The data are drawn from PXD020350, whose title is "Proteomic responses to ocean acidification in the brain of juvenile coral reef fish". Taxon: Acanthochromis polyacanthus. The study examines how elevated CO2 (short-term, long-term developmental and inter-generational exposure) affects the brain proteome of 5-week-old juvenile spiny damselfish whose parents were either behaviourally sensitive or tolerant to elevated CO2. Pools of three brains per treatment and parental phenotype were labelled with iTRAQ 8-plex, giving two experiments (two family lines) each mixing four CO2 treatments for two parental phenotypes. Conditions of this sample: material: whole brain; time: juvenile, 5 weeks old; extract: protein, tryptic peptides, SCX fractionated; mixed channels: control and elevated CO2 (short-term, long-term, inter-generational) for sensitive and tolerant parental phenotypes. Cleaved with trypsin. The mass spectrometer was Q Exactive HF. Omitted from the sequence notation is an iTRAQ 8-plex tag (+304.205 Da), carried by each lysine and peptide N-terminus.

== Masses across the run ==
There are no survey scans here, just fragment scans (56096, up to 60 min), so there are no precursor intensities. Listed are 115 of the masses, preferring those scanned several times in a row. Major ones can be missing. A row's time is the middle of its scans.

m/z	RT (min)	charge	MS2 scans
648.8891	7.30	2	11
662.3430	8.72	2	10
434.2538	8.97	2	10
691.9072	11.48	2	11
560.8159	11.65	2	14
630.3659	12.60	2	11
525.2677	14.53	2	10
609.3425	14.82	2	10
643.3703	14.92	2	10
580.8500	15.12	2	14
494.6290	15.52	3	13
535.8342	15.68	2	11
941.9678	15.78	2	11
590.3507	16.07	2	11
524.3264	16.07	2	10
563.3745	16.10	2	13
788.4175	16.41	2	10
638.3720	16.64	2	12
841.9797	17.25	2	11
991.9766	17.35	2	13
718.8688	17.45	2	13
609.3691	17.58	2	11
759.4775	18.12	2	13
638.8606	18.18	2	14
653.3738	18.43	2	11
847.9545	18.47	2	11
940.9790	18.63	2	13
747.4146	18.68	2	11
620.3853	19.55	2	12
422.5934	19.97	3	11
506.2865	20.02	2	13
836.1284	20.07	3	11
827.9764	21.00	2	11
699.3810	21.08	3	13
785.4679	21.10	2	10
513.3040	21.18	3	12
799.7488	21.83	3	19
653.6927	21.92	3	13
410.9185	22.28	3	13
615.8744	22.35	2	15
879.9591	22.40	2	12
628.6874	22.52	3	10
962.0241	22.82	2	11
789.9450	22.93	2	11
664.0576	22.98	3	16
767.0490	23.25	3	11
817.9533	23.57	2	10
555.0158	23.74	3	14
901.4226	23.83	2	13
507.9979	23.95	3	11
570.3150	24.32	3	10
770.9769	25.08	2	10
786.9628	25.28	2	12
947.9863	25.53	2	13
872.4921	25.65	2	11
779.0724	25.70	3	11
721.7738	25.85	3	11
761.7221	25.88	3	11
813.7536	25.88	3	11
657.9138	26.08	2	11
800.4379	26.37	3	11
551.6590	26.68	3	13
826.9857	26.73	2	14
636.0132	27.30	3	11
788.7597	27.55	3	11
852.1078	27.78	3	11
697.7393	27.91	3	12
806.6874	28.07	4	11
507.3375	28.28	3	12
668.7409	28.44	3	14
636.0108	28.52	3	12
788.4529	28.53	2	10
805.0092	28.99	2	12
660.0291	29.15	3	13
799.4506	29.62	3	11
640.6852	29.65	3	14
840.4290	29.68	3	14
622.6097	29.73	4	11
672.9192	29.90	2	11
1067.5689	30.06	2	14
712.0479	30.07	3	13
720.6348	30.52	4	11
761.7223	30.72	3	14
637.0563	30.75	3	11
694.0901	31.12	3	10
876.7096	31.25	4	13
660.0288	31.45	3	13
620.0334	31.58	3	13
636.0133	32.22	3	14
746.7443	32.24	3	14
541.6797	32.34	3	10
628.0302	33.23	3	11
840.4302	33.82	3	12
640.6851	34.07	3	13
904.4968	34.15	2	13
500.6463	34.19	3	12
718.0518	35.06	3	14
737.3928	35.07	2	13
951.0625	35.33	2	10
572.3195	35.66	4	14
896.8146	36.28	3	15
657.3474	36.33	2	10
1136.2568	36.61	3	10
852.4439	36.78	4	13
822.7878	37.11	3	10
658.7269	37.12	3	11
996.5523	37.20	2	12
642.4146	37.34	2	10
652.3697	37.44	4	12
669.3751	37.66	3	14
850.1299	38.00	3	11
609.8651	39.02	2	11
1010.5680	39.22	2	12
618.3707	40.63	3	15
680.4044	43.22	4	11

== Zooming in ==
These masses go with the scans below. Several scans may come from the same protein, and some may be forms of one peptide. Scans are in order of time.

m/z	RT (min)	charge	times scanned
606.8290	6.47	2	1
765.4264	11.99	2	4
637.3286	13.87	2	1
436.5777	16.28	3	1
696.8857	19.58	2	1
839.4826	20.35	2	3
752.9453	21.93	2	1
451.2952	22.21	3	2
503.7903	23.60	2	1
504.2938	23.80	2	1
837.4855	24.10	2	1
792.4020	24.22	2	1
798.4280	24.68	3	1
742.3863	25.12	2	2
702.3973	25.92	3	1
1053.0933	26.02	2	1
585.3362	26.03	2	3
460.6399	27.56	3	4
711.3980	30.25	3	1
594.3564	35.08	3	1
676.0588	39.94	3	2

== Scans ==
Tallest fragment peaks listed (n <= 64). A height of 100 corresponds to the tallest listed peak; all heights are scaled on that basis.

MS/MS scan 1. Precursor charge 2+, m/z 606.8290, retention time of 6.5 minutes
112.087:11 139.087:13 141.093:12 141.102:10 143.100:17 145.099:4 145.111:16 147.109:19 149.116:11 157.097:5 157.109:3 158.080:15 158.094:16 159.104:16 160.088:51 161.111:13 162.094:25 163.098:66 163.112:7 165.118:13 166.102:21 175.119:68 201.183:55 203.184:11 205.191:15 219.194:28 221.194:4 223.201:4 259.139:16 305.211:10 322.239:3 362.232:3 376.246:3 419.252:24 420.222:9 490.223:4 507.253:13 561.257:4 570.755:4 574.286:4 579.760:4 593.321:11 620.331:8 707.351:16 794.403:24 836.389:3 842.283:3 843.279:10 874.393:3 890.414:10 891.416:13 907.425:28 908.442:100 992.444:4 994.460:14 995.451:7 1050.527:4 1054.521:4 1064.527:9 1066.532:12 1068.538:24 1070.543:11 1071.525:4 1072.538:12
Ions assigned: {"imm. R-17": 112.087, "y1-18": 157.109, "y1-17": 158.094, "y1": 175.119, "y2-17": 259.139, "tag ion": 305.211, "b1": 419.252, "y4": 420.222, "y5-17": 490.223, "y5": 507.253, "b3": 593.321, "y6": 620.331, "y8": 794.403}
Proposed sequence: NSSISGSTR
Probability: 0.80

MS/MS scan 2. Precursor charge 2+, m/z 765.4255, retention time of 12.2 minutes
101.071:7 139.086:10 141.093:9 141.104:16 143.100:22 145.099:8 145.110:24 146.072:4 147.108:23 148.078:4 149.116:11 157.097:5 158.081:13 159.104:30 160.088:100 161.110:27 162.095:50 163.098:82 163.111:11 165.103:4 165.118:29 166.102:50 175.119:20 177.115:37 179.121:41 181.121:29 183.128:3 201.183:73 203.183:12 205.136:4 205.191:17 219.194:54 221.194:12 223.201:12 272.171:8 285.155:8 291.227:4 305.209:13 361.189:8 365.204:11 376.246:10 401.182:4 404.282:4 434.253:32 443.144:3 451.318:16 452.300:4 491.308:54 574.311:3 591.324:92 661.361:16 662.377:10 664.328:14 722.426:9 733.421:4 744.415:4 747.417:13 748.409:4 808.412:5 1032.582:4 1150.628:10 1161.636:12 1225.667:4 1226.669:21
Ions assigned: -
Proposed sequence: unknown

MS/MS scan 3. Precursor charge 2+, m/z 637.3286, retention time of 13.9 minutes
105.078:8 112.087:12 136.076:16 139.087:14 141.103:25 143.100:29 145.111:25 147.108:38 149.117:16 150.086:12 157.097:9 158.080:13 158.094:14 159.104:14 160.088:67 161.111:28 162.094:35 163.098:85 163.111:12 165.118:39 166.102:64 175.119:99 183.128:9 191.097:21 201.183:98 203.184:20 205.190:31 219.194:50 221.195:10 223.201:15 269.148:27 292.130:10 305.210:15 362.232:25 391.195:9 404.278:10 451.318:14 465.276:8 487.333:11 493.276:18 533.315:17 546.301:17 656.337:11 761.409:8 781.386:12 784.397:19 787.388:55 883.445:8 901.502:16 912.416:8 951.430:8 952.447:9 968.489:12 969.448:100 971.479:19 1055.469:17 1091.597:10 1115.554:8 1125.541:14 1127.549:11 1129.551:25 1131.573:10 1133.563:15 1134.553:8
Ions assigned: {"imm. R-17": 112.087, "imm. Y": 136.076, "y1-17": 158.094, "y1": 175.119, "tag ion": 305.210, "b1": 362.232, "y3": 391.195, "a2": 465.276, "b2": 493.276, "b3": 656.337, "y6": 781.386, "b4": 784.397, "y7": 912.416}
Proposed sequence: GMYQVSER
Probability: 0.99

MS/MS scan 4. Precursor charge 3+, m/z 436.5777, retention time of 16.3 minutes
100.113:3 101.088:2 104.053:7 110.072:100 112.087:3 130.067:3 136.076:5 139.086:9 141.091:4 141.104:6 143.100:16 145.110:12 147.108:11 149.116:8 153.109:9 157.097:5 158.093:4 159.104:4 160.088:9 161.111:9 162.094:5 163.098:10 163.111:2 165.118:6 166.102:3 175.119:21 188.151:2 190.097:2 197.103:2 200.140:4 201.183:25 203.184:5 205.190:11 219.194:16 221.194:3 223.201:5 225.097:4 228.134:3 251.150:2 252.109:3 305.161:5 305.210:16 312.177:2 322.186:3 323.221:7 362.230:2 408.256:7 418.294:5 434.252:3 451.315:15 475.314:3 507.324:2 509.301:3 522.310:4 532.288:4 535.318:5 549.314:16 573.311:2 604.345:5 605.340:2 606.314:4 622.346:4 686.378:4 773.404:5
Ions assigned: {"imm. M": 104.053, "imm. H": 110.072, "imm. R-17": 112.087, "y1-17": 158.093, "y1": 175.119, "y2-17": 305.161, "tag ion": 305.210, "y2": 322.186, "a1": 408.256, "a2": 507.324, "y4-17": 532.288, "b2": 535.318, "y4": 549.314, "b3-18": 604.345, "b3": 622.346, "y5": 686.378, "y6": 773.404}
Proposed sequence: MVSHNIFR
Probability: 0.99

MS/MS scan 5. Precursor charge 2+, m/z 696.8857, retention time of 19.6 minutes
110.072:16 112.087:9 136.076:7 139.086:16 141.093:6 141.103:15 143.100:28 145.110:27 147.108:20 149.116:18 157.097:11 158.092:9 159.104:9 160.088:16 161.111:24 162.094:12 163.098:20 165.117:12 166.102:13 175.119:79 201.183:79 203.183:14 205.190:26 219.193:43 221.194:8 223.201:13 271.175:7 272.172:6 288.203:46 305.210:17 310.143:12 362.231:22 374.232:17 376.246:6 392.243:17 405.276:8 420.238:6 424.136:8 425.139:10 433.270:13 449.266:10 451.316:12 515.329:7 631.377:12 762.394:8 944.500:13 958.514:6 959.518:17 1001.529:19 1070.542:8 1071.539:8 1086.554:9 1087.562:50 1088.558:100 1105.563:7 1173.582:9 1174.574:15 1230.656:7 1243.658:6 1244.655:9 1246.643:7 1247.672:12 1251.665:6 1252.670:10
Ions assigned: {"imm. R-17": 112.087, "y1-17": 158.092, "y1": 175.119, "y2-17": 271.175, "y2": 288.203, "tag ion": 305.210, "b1": 392.243, "b2": 449.266, "y5": 631.377, "b5": 762.394, "y8": 944.500, "b7-18": 958.514, "y9": 1001.529, "b8-18": 1087.562, "b8": 1105.563}
Proposed sequence: SGPSELTELR
Probability: 0.99

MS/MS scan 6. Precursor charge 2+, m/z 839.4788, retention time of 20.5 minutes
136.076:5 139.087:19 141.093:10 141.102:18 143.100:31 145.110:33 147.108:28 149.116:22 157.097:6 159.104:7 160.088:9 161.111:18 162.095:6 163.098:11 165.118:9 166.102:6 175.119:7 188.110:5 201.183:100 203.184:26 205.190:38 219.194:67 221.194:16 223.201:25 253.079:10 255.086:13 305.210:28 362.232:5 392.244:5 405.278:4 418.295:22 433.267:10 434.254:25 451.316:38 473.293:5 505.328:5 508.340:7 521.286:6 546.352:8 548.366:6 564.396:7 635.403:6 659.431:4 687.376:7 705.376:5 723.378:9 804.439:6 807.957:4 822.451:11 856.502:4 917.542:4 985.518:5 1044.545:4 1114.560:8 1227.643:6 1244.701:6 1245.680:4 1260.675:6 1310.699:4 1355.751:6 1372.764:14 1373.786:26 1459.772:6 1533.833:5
Ions assigned: {"imm. Y": 136.076, "tag ion": 305.210, "b1": 434.254, "y1": 451.316, "b2": 521.286, "y2": 564.396, "b4-18": 705.376, "b4": 723.378, "b5-18": 804.439, "b5": 822.451, "y4": 856.502, "b6": 985.518, "b7": 1114.560, "b8": 1227.643, "y8": 1244.701}
Proposed sequence: ESTTVYELK
Probability: 0.99

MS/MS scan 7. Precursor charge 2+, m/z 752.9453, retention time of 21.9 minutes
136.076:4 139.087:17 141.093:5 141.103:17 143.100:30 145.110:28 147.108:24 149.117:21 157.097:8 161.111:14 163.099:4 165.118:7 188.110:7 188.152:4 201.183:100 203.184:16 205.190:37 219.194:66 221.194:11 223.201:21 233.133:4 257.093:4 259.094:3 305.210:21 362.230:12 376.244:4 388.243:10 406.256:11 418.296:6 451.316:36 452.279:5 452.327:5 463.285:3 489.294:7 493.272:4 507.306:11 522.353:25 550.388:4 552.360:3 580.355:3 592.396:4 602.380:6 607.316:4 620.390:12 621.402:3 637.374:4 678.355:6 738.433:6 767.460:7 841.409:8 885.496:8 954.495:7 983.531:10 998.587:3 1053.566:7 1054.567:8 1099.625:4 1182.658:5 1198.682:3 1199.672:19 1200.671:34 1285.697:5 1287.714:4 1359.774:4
Ions assigned: {"tag ion": 305.210, "b1": 406.256, "y1": 451.316, "b2-18": 489.294, "b2": 507.306, "y2": 522.353, "a3": 592.396, "b3-18": 602.380, "b3": 620.390, "y3": 637.374, "y4": 738.433, "b4": 767.460, "y5": 885.496, "b6": 983.531, "y6": 998.587, "b7": 1054.567, "y7": 1099.625}
Proposed sequence: TTIFTDAK
Probability: 0.99

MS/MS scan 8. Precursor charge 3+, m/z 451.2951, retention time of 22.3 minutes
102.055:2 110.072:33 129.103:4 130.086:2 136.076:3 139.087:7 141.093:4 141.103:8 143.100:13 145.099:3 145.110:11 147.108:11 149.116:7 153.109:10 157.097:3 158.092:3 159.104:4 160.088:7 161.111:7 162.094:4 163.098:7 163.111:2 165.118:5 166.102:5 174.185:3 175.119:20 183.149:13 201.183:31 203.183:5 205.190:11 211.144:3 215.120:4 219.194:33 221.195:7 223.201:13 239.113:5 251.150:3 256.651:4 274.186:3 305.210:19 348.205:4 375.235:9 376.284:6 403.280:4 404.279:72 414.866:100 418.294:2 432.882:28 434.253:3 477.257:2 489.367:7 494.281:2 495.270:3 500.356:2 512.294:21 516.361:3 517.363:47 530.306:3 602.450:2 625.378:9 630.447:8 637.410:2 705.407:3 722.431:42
Ions assigned: {"imm. H": 110.072, "y1-17": 158.092, "y1": 175.119, "internal-IP-28": 183.149, "internal-IP": 211.144, "internal-HT": 239.113, "internal-LH": 251.150, "y4^2+": 256.651, "y2": 274.186, "tag ion": 305.210, "internal-PLH": 348.205, "y3": 375.235, "a1": 376.284, "b1": 404.279, "a2": 489.367, "y4-18": 494.281, "y4-17": 495.270, "y4": 512.294, "b2": 517.363, "a3": 602.450, "y5": 625.378, "b3": 630.447, "y6-17": 705.407, "y6": 722.431}
Proposed sequence: VLIPLHTVR
Probability: 0.99

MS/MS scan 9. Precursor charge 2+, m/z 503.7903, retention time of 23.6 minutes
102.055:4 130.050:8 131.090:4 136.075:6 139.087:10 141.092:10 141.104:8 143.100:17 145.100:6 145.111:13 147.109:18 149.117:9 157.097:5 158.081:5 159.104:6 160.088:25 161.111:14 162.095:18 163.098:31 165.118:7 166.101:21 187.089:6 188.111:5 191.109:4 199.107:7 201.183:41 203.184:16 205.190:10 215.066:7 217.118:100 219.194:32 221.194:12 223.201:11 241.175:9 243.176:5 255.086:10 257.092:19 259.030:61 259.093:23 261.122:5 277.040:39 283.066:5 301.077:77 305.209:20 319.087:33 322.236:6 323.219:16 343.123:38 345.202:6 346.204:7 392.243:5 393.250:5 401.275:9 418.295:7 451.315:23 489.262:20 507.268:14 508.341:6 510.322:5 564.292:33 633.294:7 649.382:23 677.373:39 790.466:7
Ions assigned: {"y1-18": 102.055, "y2-18": 199.107, "y2": 217.118, "tag ion": 305.209, "b1": 392.243, "b2-18": 489.262, "b2": 507.268, "b3": 564.292, "a4": 649.382, "b4": 677.373, "b5": 790.466}
Proposed sequence: SDGIIPT
Probability: 0.95

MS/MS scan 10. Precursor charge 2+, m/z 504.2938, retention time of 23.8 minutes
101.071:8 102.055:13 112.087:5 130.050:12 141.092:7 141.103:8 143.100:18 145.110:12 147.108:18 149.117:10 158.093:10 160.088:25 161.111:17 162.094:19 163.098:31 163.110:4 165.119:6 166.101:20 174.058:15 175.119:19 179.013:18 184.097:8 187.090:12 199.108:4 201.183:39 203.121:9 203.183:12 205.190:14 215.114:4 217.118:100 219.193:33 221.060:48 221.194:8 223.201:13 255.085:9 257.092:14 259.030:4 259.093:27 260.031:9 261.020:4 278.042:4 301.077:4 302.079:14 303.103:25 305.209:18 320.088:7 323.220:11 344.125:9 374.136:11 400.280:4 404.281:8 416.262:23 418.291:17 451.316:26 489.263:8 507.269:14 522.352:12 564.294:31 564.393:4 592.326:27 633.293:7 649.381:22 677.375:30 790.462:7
Ions assigned: {"y1-18": 102.055, "y2-18": 199.108, "y2": 217.118, "b2-18": 489.263, "b2": 507.269, "b3": 564.294, "a4": 649.381, "b4": 677.375, "b5": 790.462}
Proposed sequence: SDGIIPT as its M+1 isotope
Probability: 0.95

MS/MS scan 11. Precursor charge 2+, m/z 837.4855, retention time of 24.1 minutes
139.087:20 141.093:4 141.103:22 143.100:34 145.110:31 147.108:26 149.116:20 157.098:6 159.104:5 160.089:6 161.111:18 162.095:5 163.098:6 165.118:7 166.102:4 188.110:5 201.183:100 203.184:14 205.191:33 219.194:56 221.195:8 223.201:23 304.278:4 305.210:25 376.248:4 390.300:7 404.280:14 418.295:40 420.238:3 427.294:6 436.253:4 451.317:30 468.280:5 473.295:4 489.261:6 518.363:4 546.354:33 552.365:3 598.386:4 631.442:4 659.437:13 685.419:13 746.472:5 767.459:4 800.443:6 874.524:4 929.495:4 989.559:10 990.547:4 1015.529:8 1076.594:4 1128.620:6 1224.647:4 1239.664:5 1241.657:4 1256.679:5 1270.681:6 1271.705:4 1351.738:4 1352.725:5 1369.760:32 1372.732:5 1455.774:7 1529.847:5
Ions assigned: {"tag ion": 305.210, "a1": 390.300, "b1": 418.295, "y1": 451.317, "a2": 518.363, "b2": 546.354, "y2": 598.386, "a3": 631.442, "b3": 659.437, "y3": 685.419, "b4": 746.472, "y4": 800.443, "b5": 874.524, "b6": 989.559, "y6": 1015.529, "b7": 1076.594, "y7": 1128.620, "y8-17": 1239.664, "y8": 1256.679}
Proposed sequence: LQISQDSFK
Probability: 0.99

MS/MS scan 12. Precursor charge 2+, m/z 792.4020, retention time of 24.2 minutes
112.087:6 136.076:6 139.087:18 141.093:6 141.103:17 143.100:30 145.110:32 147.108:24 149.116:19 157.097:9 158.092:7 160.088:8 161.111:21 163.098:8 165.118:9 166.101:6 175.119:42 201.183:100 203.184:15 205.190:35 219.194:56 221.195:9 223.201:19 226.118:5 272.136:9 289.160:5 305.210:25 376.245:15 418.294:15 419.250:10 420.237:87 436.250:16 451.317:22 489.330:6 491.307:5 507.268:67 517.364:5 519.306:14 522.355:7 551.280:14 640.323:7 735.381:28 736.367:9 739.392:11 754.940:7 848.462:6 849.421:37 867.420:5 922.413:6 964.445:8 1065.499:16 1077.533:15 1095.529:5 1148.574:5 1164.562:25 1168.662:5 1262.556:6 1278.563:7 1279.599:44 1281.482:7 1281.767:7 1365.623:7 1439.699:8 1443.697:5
Ions assigned: {"imm. R-17": 112.087, "y1-17": 158.092, "y1": 175.119, "y2-17": 272.136, "y2": 289.160, "tag ion": 305.210, "b1": 420.237, "a2": 491.307, "y4": 507.268, "b2": 519.306, "b4": 735.381, "b5": 848.462, "y7": 849.421, "y8": 964.445, "y9": 1065.499, "b7": 1077.533, "b8": 1148.574, "y10": 1164.562}
Proposed sequence: DVTDINDAFNR
Probability: 0.99

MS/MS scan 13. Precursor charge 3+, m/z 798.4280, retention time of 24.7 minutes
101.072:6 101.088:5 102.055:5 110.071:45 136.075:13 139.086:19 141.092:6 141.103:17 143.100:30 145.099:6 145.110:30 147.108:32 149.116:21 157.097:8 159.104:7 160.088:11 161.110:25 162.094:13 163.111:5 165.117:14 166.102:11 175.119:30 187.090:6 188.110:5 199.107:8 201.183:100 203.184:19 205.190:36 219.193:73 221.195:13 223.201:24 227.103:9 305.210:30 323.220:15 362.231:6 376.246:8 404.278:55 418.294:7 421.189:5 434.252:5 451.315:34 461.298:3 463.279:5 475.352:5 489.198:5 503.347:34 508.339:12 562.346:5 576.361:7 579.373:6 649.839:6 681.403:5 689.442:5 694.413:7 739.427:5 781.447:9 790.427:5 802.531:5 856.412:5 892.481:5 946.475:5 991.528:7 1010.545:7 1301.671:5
Ions assigned: {"imm. Q": 101.072, "imm. E": 102.055, "imm. H": 110.071, "tag ion": 305.210, "b1": 404.278, "y1": 451.315, "a2": 475.352, "internal-PEFD": 489.198, "b2": 503.347, "y2": 508.339, "y3": 694.413, "y4": 781.447, "y5-17": 892.481, "b6": 991.528, "y6": 1010.545, "y9": 1301.671}
Proposed sequence: VVPEFDTPGHTQSWGK
Probability: 0.99

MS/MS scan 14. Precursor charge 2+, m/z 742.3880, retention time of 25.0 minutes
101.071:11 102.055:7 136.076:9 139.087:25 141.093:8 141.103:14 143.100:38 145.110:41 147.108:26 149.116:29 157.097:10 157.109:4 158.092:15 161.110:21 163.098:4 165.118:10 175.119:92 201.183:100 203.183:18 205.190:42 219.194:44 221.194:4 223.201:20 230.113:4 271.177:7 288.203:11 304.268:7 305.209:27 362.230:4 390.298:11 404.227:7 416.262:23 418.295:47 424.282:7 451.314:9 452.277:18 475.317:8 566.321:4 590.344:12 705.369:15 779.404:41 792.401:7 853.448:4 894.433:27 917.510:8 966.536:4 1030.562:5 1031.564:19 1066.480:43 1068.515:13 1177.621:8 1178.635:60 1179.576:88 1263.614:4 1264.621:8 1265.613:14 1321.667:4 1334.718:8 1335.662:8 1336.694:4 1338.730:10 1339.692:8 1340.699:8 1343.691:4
Ions assigned: {"imm. Q": 101.071, "imm. E": 102.055, "y1-18": 157.109, "y1-17": 158.092, "y1": 175.119, "y2-17": 271.177, "y2": 288.203, "a1": 390.298, "y3": 416.262, "b1": 418.295, "b2": 475.317, "b3": 590.344, "b4": 705.369, "y6": 779.404, "b5": 792.401, "y7": 894.433, "y9": 1066.480, "b7": 1068.515}
Proposed sequence: LGDDSFEQLR
Probability: 0.99

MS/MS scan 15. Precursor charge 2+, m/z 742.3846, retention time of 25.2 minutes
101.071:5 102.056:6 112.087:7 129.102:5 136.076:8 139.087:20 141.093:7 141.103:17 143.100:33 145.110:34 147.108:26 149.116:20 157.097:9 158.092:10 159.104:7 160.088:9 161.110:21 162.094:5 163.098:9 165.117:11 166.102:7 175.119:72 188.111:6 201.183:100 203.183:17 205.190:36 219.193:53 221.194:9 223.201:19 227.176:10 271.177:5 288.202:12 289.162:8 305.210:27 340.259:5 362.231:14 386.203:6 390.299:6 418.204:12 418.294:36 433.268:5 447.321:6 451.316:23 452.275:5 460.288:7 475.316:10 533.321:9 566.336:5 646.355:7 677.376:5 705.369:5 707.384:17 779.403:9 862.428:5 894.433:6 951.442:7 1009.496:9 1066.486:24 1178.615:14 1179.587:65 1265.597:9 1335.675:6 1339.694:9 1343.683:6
The same precursor as scan 14 and at about the same time. The peaks in common include scan 14's b1, b2, b4, y1, y2, y6, y7 and y9.
Ions assigned: {"imm. Q": 101.071, "imm. E": 102.056, "imm. R-17": 112.087, "y1-17": 158.092, "y1": 175.119, "y2-17": 271.177, "y2": 288.202, "tag ion": 305.210, "a1": 390.299, "b1": 418.294, "a2": 447.321, "b2": 475.316, "a4": 677.376, "b4": 705.369, "y6": 779.403, "y7": 894.433, "y9": 1066.486}
Proposed sequence: LGDDSFEQLR
Probability: 0.99

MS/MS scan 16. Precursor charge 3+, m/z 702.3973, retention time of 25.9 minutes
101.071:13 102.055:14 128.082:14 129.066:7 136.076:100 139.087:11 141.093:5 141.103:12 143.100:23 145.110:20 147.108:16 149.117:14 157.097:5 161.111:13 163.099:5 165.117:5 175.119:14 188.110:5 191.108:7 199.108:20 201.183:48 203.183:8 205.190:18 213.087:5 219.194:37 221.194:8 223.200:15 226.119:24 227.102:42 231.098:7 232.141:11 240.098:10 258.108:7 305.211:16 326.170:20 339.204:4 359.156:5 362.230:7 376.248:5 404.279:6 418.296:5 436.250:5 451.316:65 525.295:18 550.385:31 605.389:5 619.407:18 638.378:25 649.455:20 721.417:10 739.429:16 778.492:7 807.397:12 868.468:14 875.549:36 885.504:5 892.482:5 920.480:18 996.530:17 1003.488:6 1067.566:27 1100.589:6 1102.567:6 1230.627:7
Ions assigned: {"imm. Q": 101.071, "imm. E": 102.055, "imm. Y": 136.076, "tag ion": 305.211, "internal-PEV": 326.170, "internal-TEQ": 359.156, "b1": 362.230, "y1": 451.316, "b2": 525.295, "y2": 550.385, "b3": 638.378, "y3": 649.455, "b4-18": 721.417, "b4": 739.429, "y4": 778.492, "b5": 868.468, "y5": 875.549, "b6": 996.530, "b7": 1067.566, "b8": 1230.627}
Proposed sequence: GYLTEQAYPEVVK
Probability: 0.99

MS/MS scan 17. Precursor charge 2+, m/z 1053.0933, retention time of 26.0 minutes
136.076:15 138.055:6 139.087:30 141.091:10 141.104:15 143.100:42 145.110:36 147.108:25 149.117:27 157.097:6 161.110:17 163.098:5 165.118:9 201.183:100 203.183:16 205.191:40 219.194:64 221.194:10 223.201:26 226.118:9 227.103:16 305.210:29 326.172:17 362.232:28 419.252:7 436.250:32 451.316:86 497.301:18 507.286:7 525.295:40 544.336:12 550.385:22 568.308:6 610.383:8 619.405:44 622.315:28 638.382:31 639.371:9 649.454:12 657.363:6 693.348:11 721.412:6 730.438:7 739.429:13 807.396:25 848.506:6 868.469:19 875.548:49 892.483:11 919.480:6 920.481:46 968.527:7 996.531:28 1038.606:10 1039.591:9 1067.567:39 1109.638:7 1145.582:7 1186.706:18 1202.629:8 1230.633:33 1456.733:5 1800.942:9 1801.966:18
The same neutral mass as scan 16, in a different charge state and at about the same time. Recurring here: scan 16's b5, b6, b7, b8, y1, y2, y3 and y5.
Ions assigned: {"imm. Y": 136.076, "tag ion": 305.210, "internal-PEV": 326.172, "b1": 362.232, "y1": 451.316, "a2": 497.301, "b2-18": 507.286, "b2": 525.295, "y2": 550.385, "a3": 610.383, "b3": 638.382, "y3": 649.454, "b4-18": 721.412, "b4": 739.429, "b5": 868.469, "y5": 875.548, "a6": 968.527, "b6": 996.531, "y6": 1038.606, "b7": 1067.567, "y7": 1109.638, "a8": 1202.629, "b8": 1230.633, "b10": 1456.733}
Proposed sequence: GYLTEQAYPEVVK
Probability: 0.99
Probable second peptide in the scan: MADAGGLPQLTQPAK, charge 2, m/z 1053.60; its peaks: y3 619.405, b3 622.315, b4 693.348, b6 807.396, b7 920.481, y8 1186.706

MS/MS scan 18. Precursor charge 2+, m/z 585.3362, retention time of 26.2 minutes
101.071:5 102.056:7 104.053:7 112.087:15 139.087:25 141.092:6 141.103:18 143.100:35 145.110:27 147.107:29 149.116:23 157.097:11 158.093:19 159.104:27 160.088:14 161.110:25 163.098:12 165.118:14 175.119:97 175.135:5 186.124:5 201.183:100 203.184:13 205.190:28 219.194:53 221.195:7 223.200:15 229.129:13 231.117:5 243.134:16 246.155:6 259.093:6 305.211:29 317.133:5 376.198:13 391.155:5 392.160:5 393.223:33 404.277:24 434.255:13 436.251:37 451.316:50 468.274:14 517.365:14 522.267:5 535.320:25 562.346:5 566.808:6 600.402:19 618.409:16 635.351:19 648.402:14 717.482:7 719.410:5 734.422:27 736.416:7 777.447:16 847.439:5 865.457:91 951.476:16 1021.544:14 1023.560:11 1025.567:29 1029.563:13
Ions assigned: {"imm. E": 102.056, "imm. M": 104.053, "imm. R-17": 112.087, "y1-17": 158.093, "y1": 175.119, "y2-17": 229.129, "y2": 246.155, "tag ion": 305.211, "y3-17": 376.198, "y3": 393.223, "b1": 436.251, "y4": 522.267, "b2": 535.320, "y5": 635.351, "b3": 648.402, "y6": 734.422, "b4": 777.447}
Proposed sequence: MVIEFAR
Probability: 0.99

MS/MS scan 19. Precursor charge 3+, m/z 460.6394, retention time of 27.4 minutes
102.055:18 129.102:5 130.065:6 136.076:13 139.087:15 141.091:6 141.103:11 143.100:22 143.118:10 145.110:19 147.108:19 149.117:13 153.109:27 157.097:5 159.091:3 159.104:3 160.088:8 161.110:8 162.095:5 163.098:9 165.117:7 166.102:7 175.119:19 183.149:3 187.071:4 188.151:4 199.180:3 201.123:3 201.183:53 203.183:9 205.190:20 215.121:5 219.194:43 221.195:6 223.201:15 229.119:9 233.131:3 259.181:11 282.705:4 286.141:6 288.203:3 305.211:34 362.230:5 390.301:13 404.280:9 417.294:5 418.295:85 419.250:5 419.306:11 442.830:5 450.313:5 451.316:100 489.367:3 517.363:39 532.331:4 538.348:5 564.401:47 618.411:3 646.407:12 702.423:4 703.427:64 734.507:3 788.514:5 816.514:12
Ions assigned: {"imm. E": 102.055, "internal-EG": 187.071, "internal-VE-28": 201.123, "internal-VE": 229.119, "y2^2+": 282.705, "internal-VEG": 286.141, "tag ion": 305.211, "a1": 390.301, "b1": 418.295, "y1": 451.316, "a2": 489.367, "b2": 517.363, "y2": 564.401, "a3": 618.411, "b3": 646.407, "b4": 703.427, "y4": 734.507, "a5": 788.514, "b5": 816.514}
Proposed sequence: IVEGILK
Probability: 0.99

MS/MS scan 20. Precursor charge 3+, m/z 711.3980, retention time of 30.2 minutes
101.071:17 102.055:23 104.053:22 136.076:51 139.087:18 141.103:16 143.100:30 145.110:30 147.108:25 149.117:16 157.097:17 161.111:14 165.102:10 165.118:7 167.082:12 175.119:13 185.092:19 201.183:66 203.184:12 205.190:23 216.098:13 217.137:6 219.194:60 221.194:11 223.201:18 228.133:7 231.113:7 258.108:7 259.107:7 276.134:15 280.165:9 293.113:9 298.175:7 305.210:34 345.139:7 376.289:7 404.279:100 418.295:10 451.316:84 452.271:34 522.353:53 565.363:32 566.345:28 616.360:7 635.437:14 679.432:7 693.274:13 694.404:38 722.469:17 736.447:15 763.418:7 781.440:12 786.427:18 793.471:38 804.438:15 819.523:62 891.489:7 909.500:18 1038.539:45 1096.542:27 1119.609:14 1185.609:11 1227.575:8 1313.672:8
Ions assigned: {"imm. Q": 101.071, "imm. E": 102.055, "internal-PSI-18": 280.165, "internal-PSI": 298.175, "tag ion": 305.210, "internal-ESQ": 345.139, "y1": 451.316, "y2": 522.353, "b2": 565.363, "y3": 635.437, "b3": 694.404, "y4": 722.469, "b4-18": 763.418, "b4": 781.440, "y5": 819.523, "b5-18": 891.489, "b5": 909.500, "b6": 1038.539, "b7": 1185.609, "b8": 1313.672}
Proposed sequence: FLESQEFQPSIAK
Probability: 0.99
Probable second peptide in the scan: VPDSTYEMIGGLDK, charge 3, m/z 711.71; its peaks: y2 566.345, b3 616.360, y3 679.432, y4 736.447, y5 793.471, b5 804.438, b7 1096.542

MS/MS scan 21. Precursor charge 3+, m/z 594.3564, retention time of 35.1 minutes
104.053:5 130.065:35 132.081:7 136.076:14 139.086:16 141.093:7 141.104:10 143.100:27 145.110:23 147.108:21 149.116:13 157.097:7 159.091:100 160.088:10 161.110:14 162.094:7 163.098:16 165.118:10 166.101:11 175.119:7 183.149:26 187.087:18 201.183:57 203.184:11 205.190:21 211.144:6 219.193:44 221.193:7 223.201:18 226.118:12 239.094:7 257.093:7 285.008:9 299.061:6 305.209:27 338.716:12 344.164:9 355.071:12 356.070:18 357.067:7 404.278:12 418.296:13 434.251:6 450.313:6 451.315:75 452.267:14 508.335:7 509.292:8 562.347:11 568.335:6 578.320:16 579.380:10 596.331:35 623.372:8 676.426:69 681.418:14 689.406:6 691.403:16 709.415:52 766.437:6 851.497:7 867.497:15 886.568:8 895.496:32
Ions assigned: {"imm. W": 159.091, "tag ion": 305.209, "y3^2+": 338.716, "y1": 451.315, "y2-17": 562.347, "a3": 568.335, "b3-18": 578.320, "b3": 596.331, "y3": 676.426, "a4": 681.418, "b4-18": 691.403, "b4": 709.415, "a5": 867.497, "y5": 886.568, "b5": 895.496}
Proposed sequence: FGSLWPLPQK
Probability: 0.99

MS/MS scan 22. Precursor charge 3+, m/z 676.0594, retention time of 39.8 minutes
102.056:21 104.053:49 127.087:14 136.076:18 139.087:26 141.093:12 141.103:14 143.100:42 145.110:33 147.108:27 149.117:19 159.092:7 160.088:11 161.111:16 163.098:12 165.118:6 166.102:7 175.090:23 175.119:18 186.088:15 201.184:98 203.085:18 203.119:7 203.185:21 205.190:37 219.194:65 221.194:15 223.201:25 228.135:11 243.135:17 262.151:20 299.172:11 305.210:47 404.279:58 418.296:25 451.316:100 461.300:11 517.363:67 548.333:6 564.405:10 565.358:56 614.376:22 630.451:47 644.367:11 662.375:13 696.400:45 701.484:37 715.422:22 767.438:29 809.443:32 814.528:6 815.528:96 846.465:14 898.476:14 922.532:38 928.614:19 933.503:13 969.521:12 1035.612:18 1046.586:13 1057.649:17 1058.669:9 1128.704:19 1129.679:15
Ions assigned: {"imm. E": 102.056, "imm. M": 104.053, "internal-LAN": 299.172, "tag ion": 305.210, "b1": 404.279, "y1": 451.316, "b2": 517.363, "y2-17": 548.333, "y2": 565.358, "b3": 630.451, "y3": 696.400, "b4": 701.484, "y4": 767.438, "b5": 815.528, "y5": 898.476, "b6": 928.614, "y6": 969.521, "b7": 1057.649, "b8": 1128.704}
Proposed sequence: VILANLEAMAMNK
Probability: 0.99

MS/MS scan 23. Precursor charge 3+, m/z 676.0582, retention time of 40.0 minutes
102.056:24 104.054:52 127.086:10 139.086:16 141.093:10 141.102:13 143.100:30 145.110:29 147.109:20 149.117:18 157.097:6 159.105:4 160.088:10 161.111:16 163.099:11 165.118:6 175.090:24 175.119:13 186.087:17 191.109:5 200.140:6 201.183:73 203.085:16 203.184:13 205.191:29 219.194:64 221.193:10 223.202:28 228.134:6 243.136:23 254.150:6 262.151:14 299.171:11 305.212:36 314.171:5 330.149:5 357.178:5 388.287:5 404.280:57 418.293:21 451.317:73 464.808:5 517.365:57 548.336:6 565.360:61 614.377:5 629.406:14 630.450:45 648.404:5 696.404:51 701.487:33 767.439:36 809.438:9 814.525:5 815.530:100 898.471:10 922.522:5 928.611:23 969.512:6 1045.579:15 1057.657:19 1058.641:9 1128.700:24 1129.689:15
Same precursor as scan 22 and at about the same time. The peaks in common include scan 22's b7, b8, y1, y2, y3, y4, y5 and y6.
Ions assigned: {"imm. E": 102.056, "imm. M": 104.054, "internal-AM-28": 175.090, "internal-AN": 186.087, "internal-NL-28": 200.140, "internal-AM": 203.085, "internal-NL": 228.134, "internal-LE": 243.136, "internal-LAN": 299.171, "tag ion": 305.212, "internal-LEA": 314.171, "internal-NLE": 357.178, "b1": 404.280, "y1": 451.317, "b2": 517.365, "y2-17": 548.336, "y2": 565.360, "b3": 630.450, "y3": 696.404, "b4": 701.487, "y4": 767.439, "b5": 815.530, "y5": 898.471, "b6": 928.611, "y6": 969.512, "b7": 1057.657, "b8": 1128.700}
Proposed sequence: VILANLEAMAMNK
Probability: 0.99

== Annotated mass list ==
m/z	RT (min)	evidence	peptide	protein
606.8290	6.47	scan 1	NSSISGSTR (uncertain)	F-box protein 41 (A0A3Q1ER66), if the peptide is right
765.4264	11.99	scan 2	unlabelled	-
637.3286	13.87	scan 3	GMYQVSER	F-box protein 41 (A0A3Q1ER66)
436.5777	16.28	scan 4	MVSHNIFR	Serine/threonine protein phosphatase 2A regulatory subunit (A0A3Q1G3P2)
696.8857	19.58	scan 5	SGPSELTELR	Beta-hexosaminidase (A0A3Q1EKY7)
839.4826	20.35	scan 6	ESTTVYELK	Elongin-B (A0A3Q1GKE3)
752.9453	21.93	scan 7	TTIFTDAK	Elongin-B (A0A3Q1GKE3)
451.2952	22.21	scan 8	VLIPLHTVR	Serine/threonine protein phosphatase 2A regulatory subunit (A0A3Q1G3P2)
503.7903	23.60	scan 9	SDGIIPT	Serine/threonine protein phosphatase 2A regulatory subunit (A0A3Q1G3P2)
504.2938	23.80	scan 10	SDGIIPT as its M+1 isotope	Serine/threonine protein phosphatase 2A regulatory subunit (A0A3Q1G3P2)
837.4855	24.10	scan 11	LQISQDSFK	Beta-hexosaminidase (A0A3Q1EKY7)
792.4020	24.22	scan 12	DVTDINDAFNR	Beta-hexosaminidase (A0A3Q1EKY7)
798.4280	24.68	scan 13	VVPEFDTPGHTQSWGK	Beta-hexosaminidase (A0A3Q1EKY7)
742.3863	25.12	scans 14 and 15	LGDDSFEQLR	Elongin-B (A0A3Q1GKE3)
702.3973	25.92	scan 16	GYLTEQAYPEVVK	Serine/threonine protein phosphatase 2A regulatory subunit (A0A3Q1G3P2)
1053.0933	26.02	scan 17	GYLTEQAYPEVVK	Serine/threonine protein phosphatase 2A regulatory subunit (A0A3Q1G3P2)
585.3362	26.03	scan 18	MVIEFAR	Beta-hexosaminidase (A0A3Q1EKY7)
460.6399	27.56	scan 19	IVEGILK	Elongin-B (A0A3Q1GKE3)
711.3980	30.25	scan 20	FLESQEFQPSIAK	Serine/threonine protein phosphatase 2A regulatory subunit (A0A3Q1G3P2)
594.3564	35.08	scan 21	FGSLWPLPQK	Beta-hexosaminidase (A0A3Q1EKY7)
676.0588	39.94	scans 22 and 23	VILANLEAMAMNK	Beta-hexosaminidase (A0A3Q1EKY7)

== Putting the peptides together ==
- Scans 4, 8, 9, 10, 16, 17 and 20: 5 peptides of Serine/threonine protein phosphatase 2A regulatory subunit (A0A3Q1G3P2). These scans cover residues 117-137, 173-185, 279-287 and 473-479 of its 479 residues.
- Scans 5, 11, 12, 13, 18, 21, 22 and 23: 7 peptides of Beta-hexosaminidase (A0A3Q1EKY7). These scans cover residues 40-58, 106-115, 206-218, 262-268, 274-289 and 509-519 of its 549 residues.
- Scans 6, 7, 14, 15 and 19: 4 peptides of Elongin-B (A0A3Q1GKE3). These scans cover residues 7-23, 25-31 and 76-85 of its 114 residues.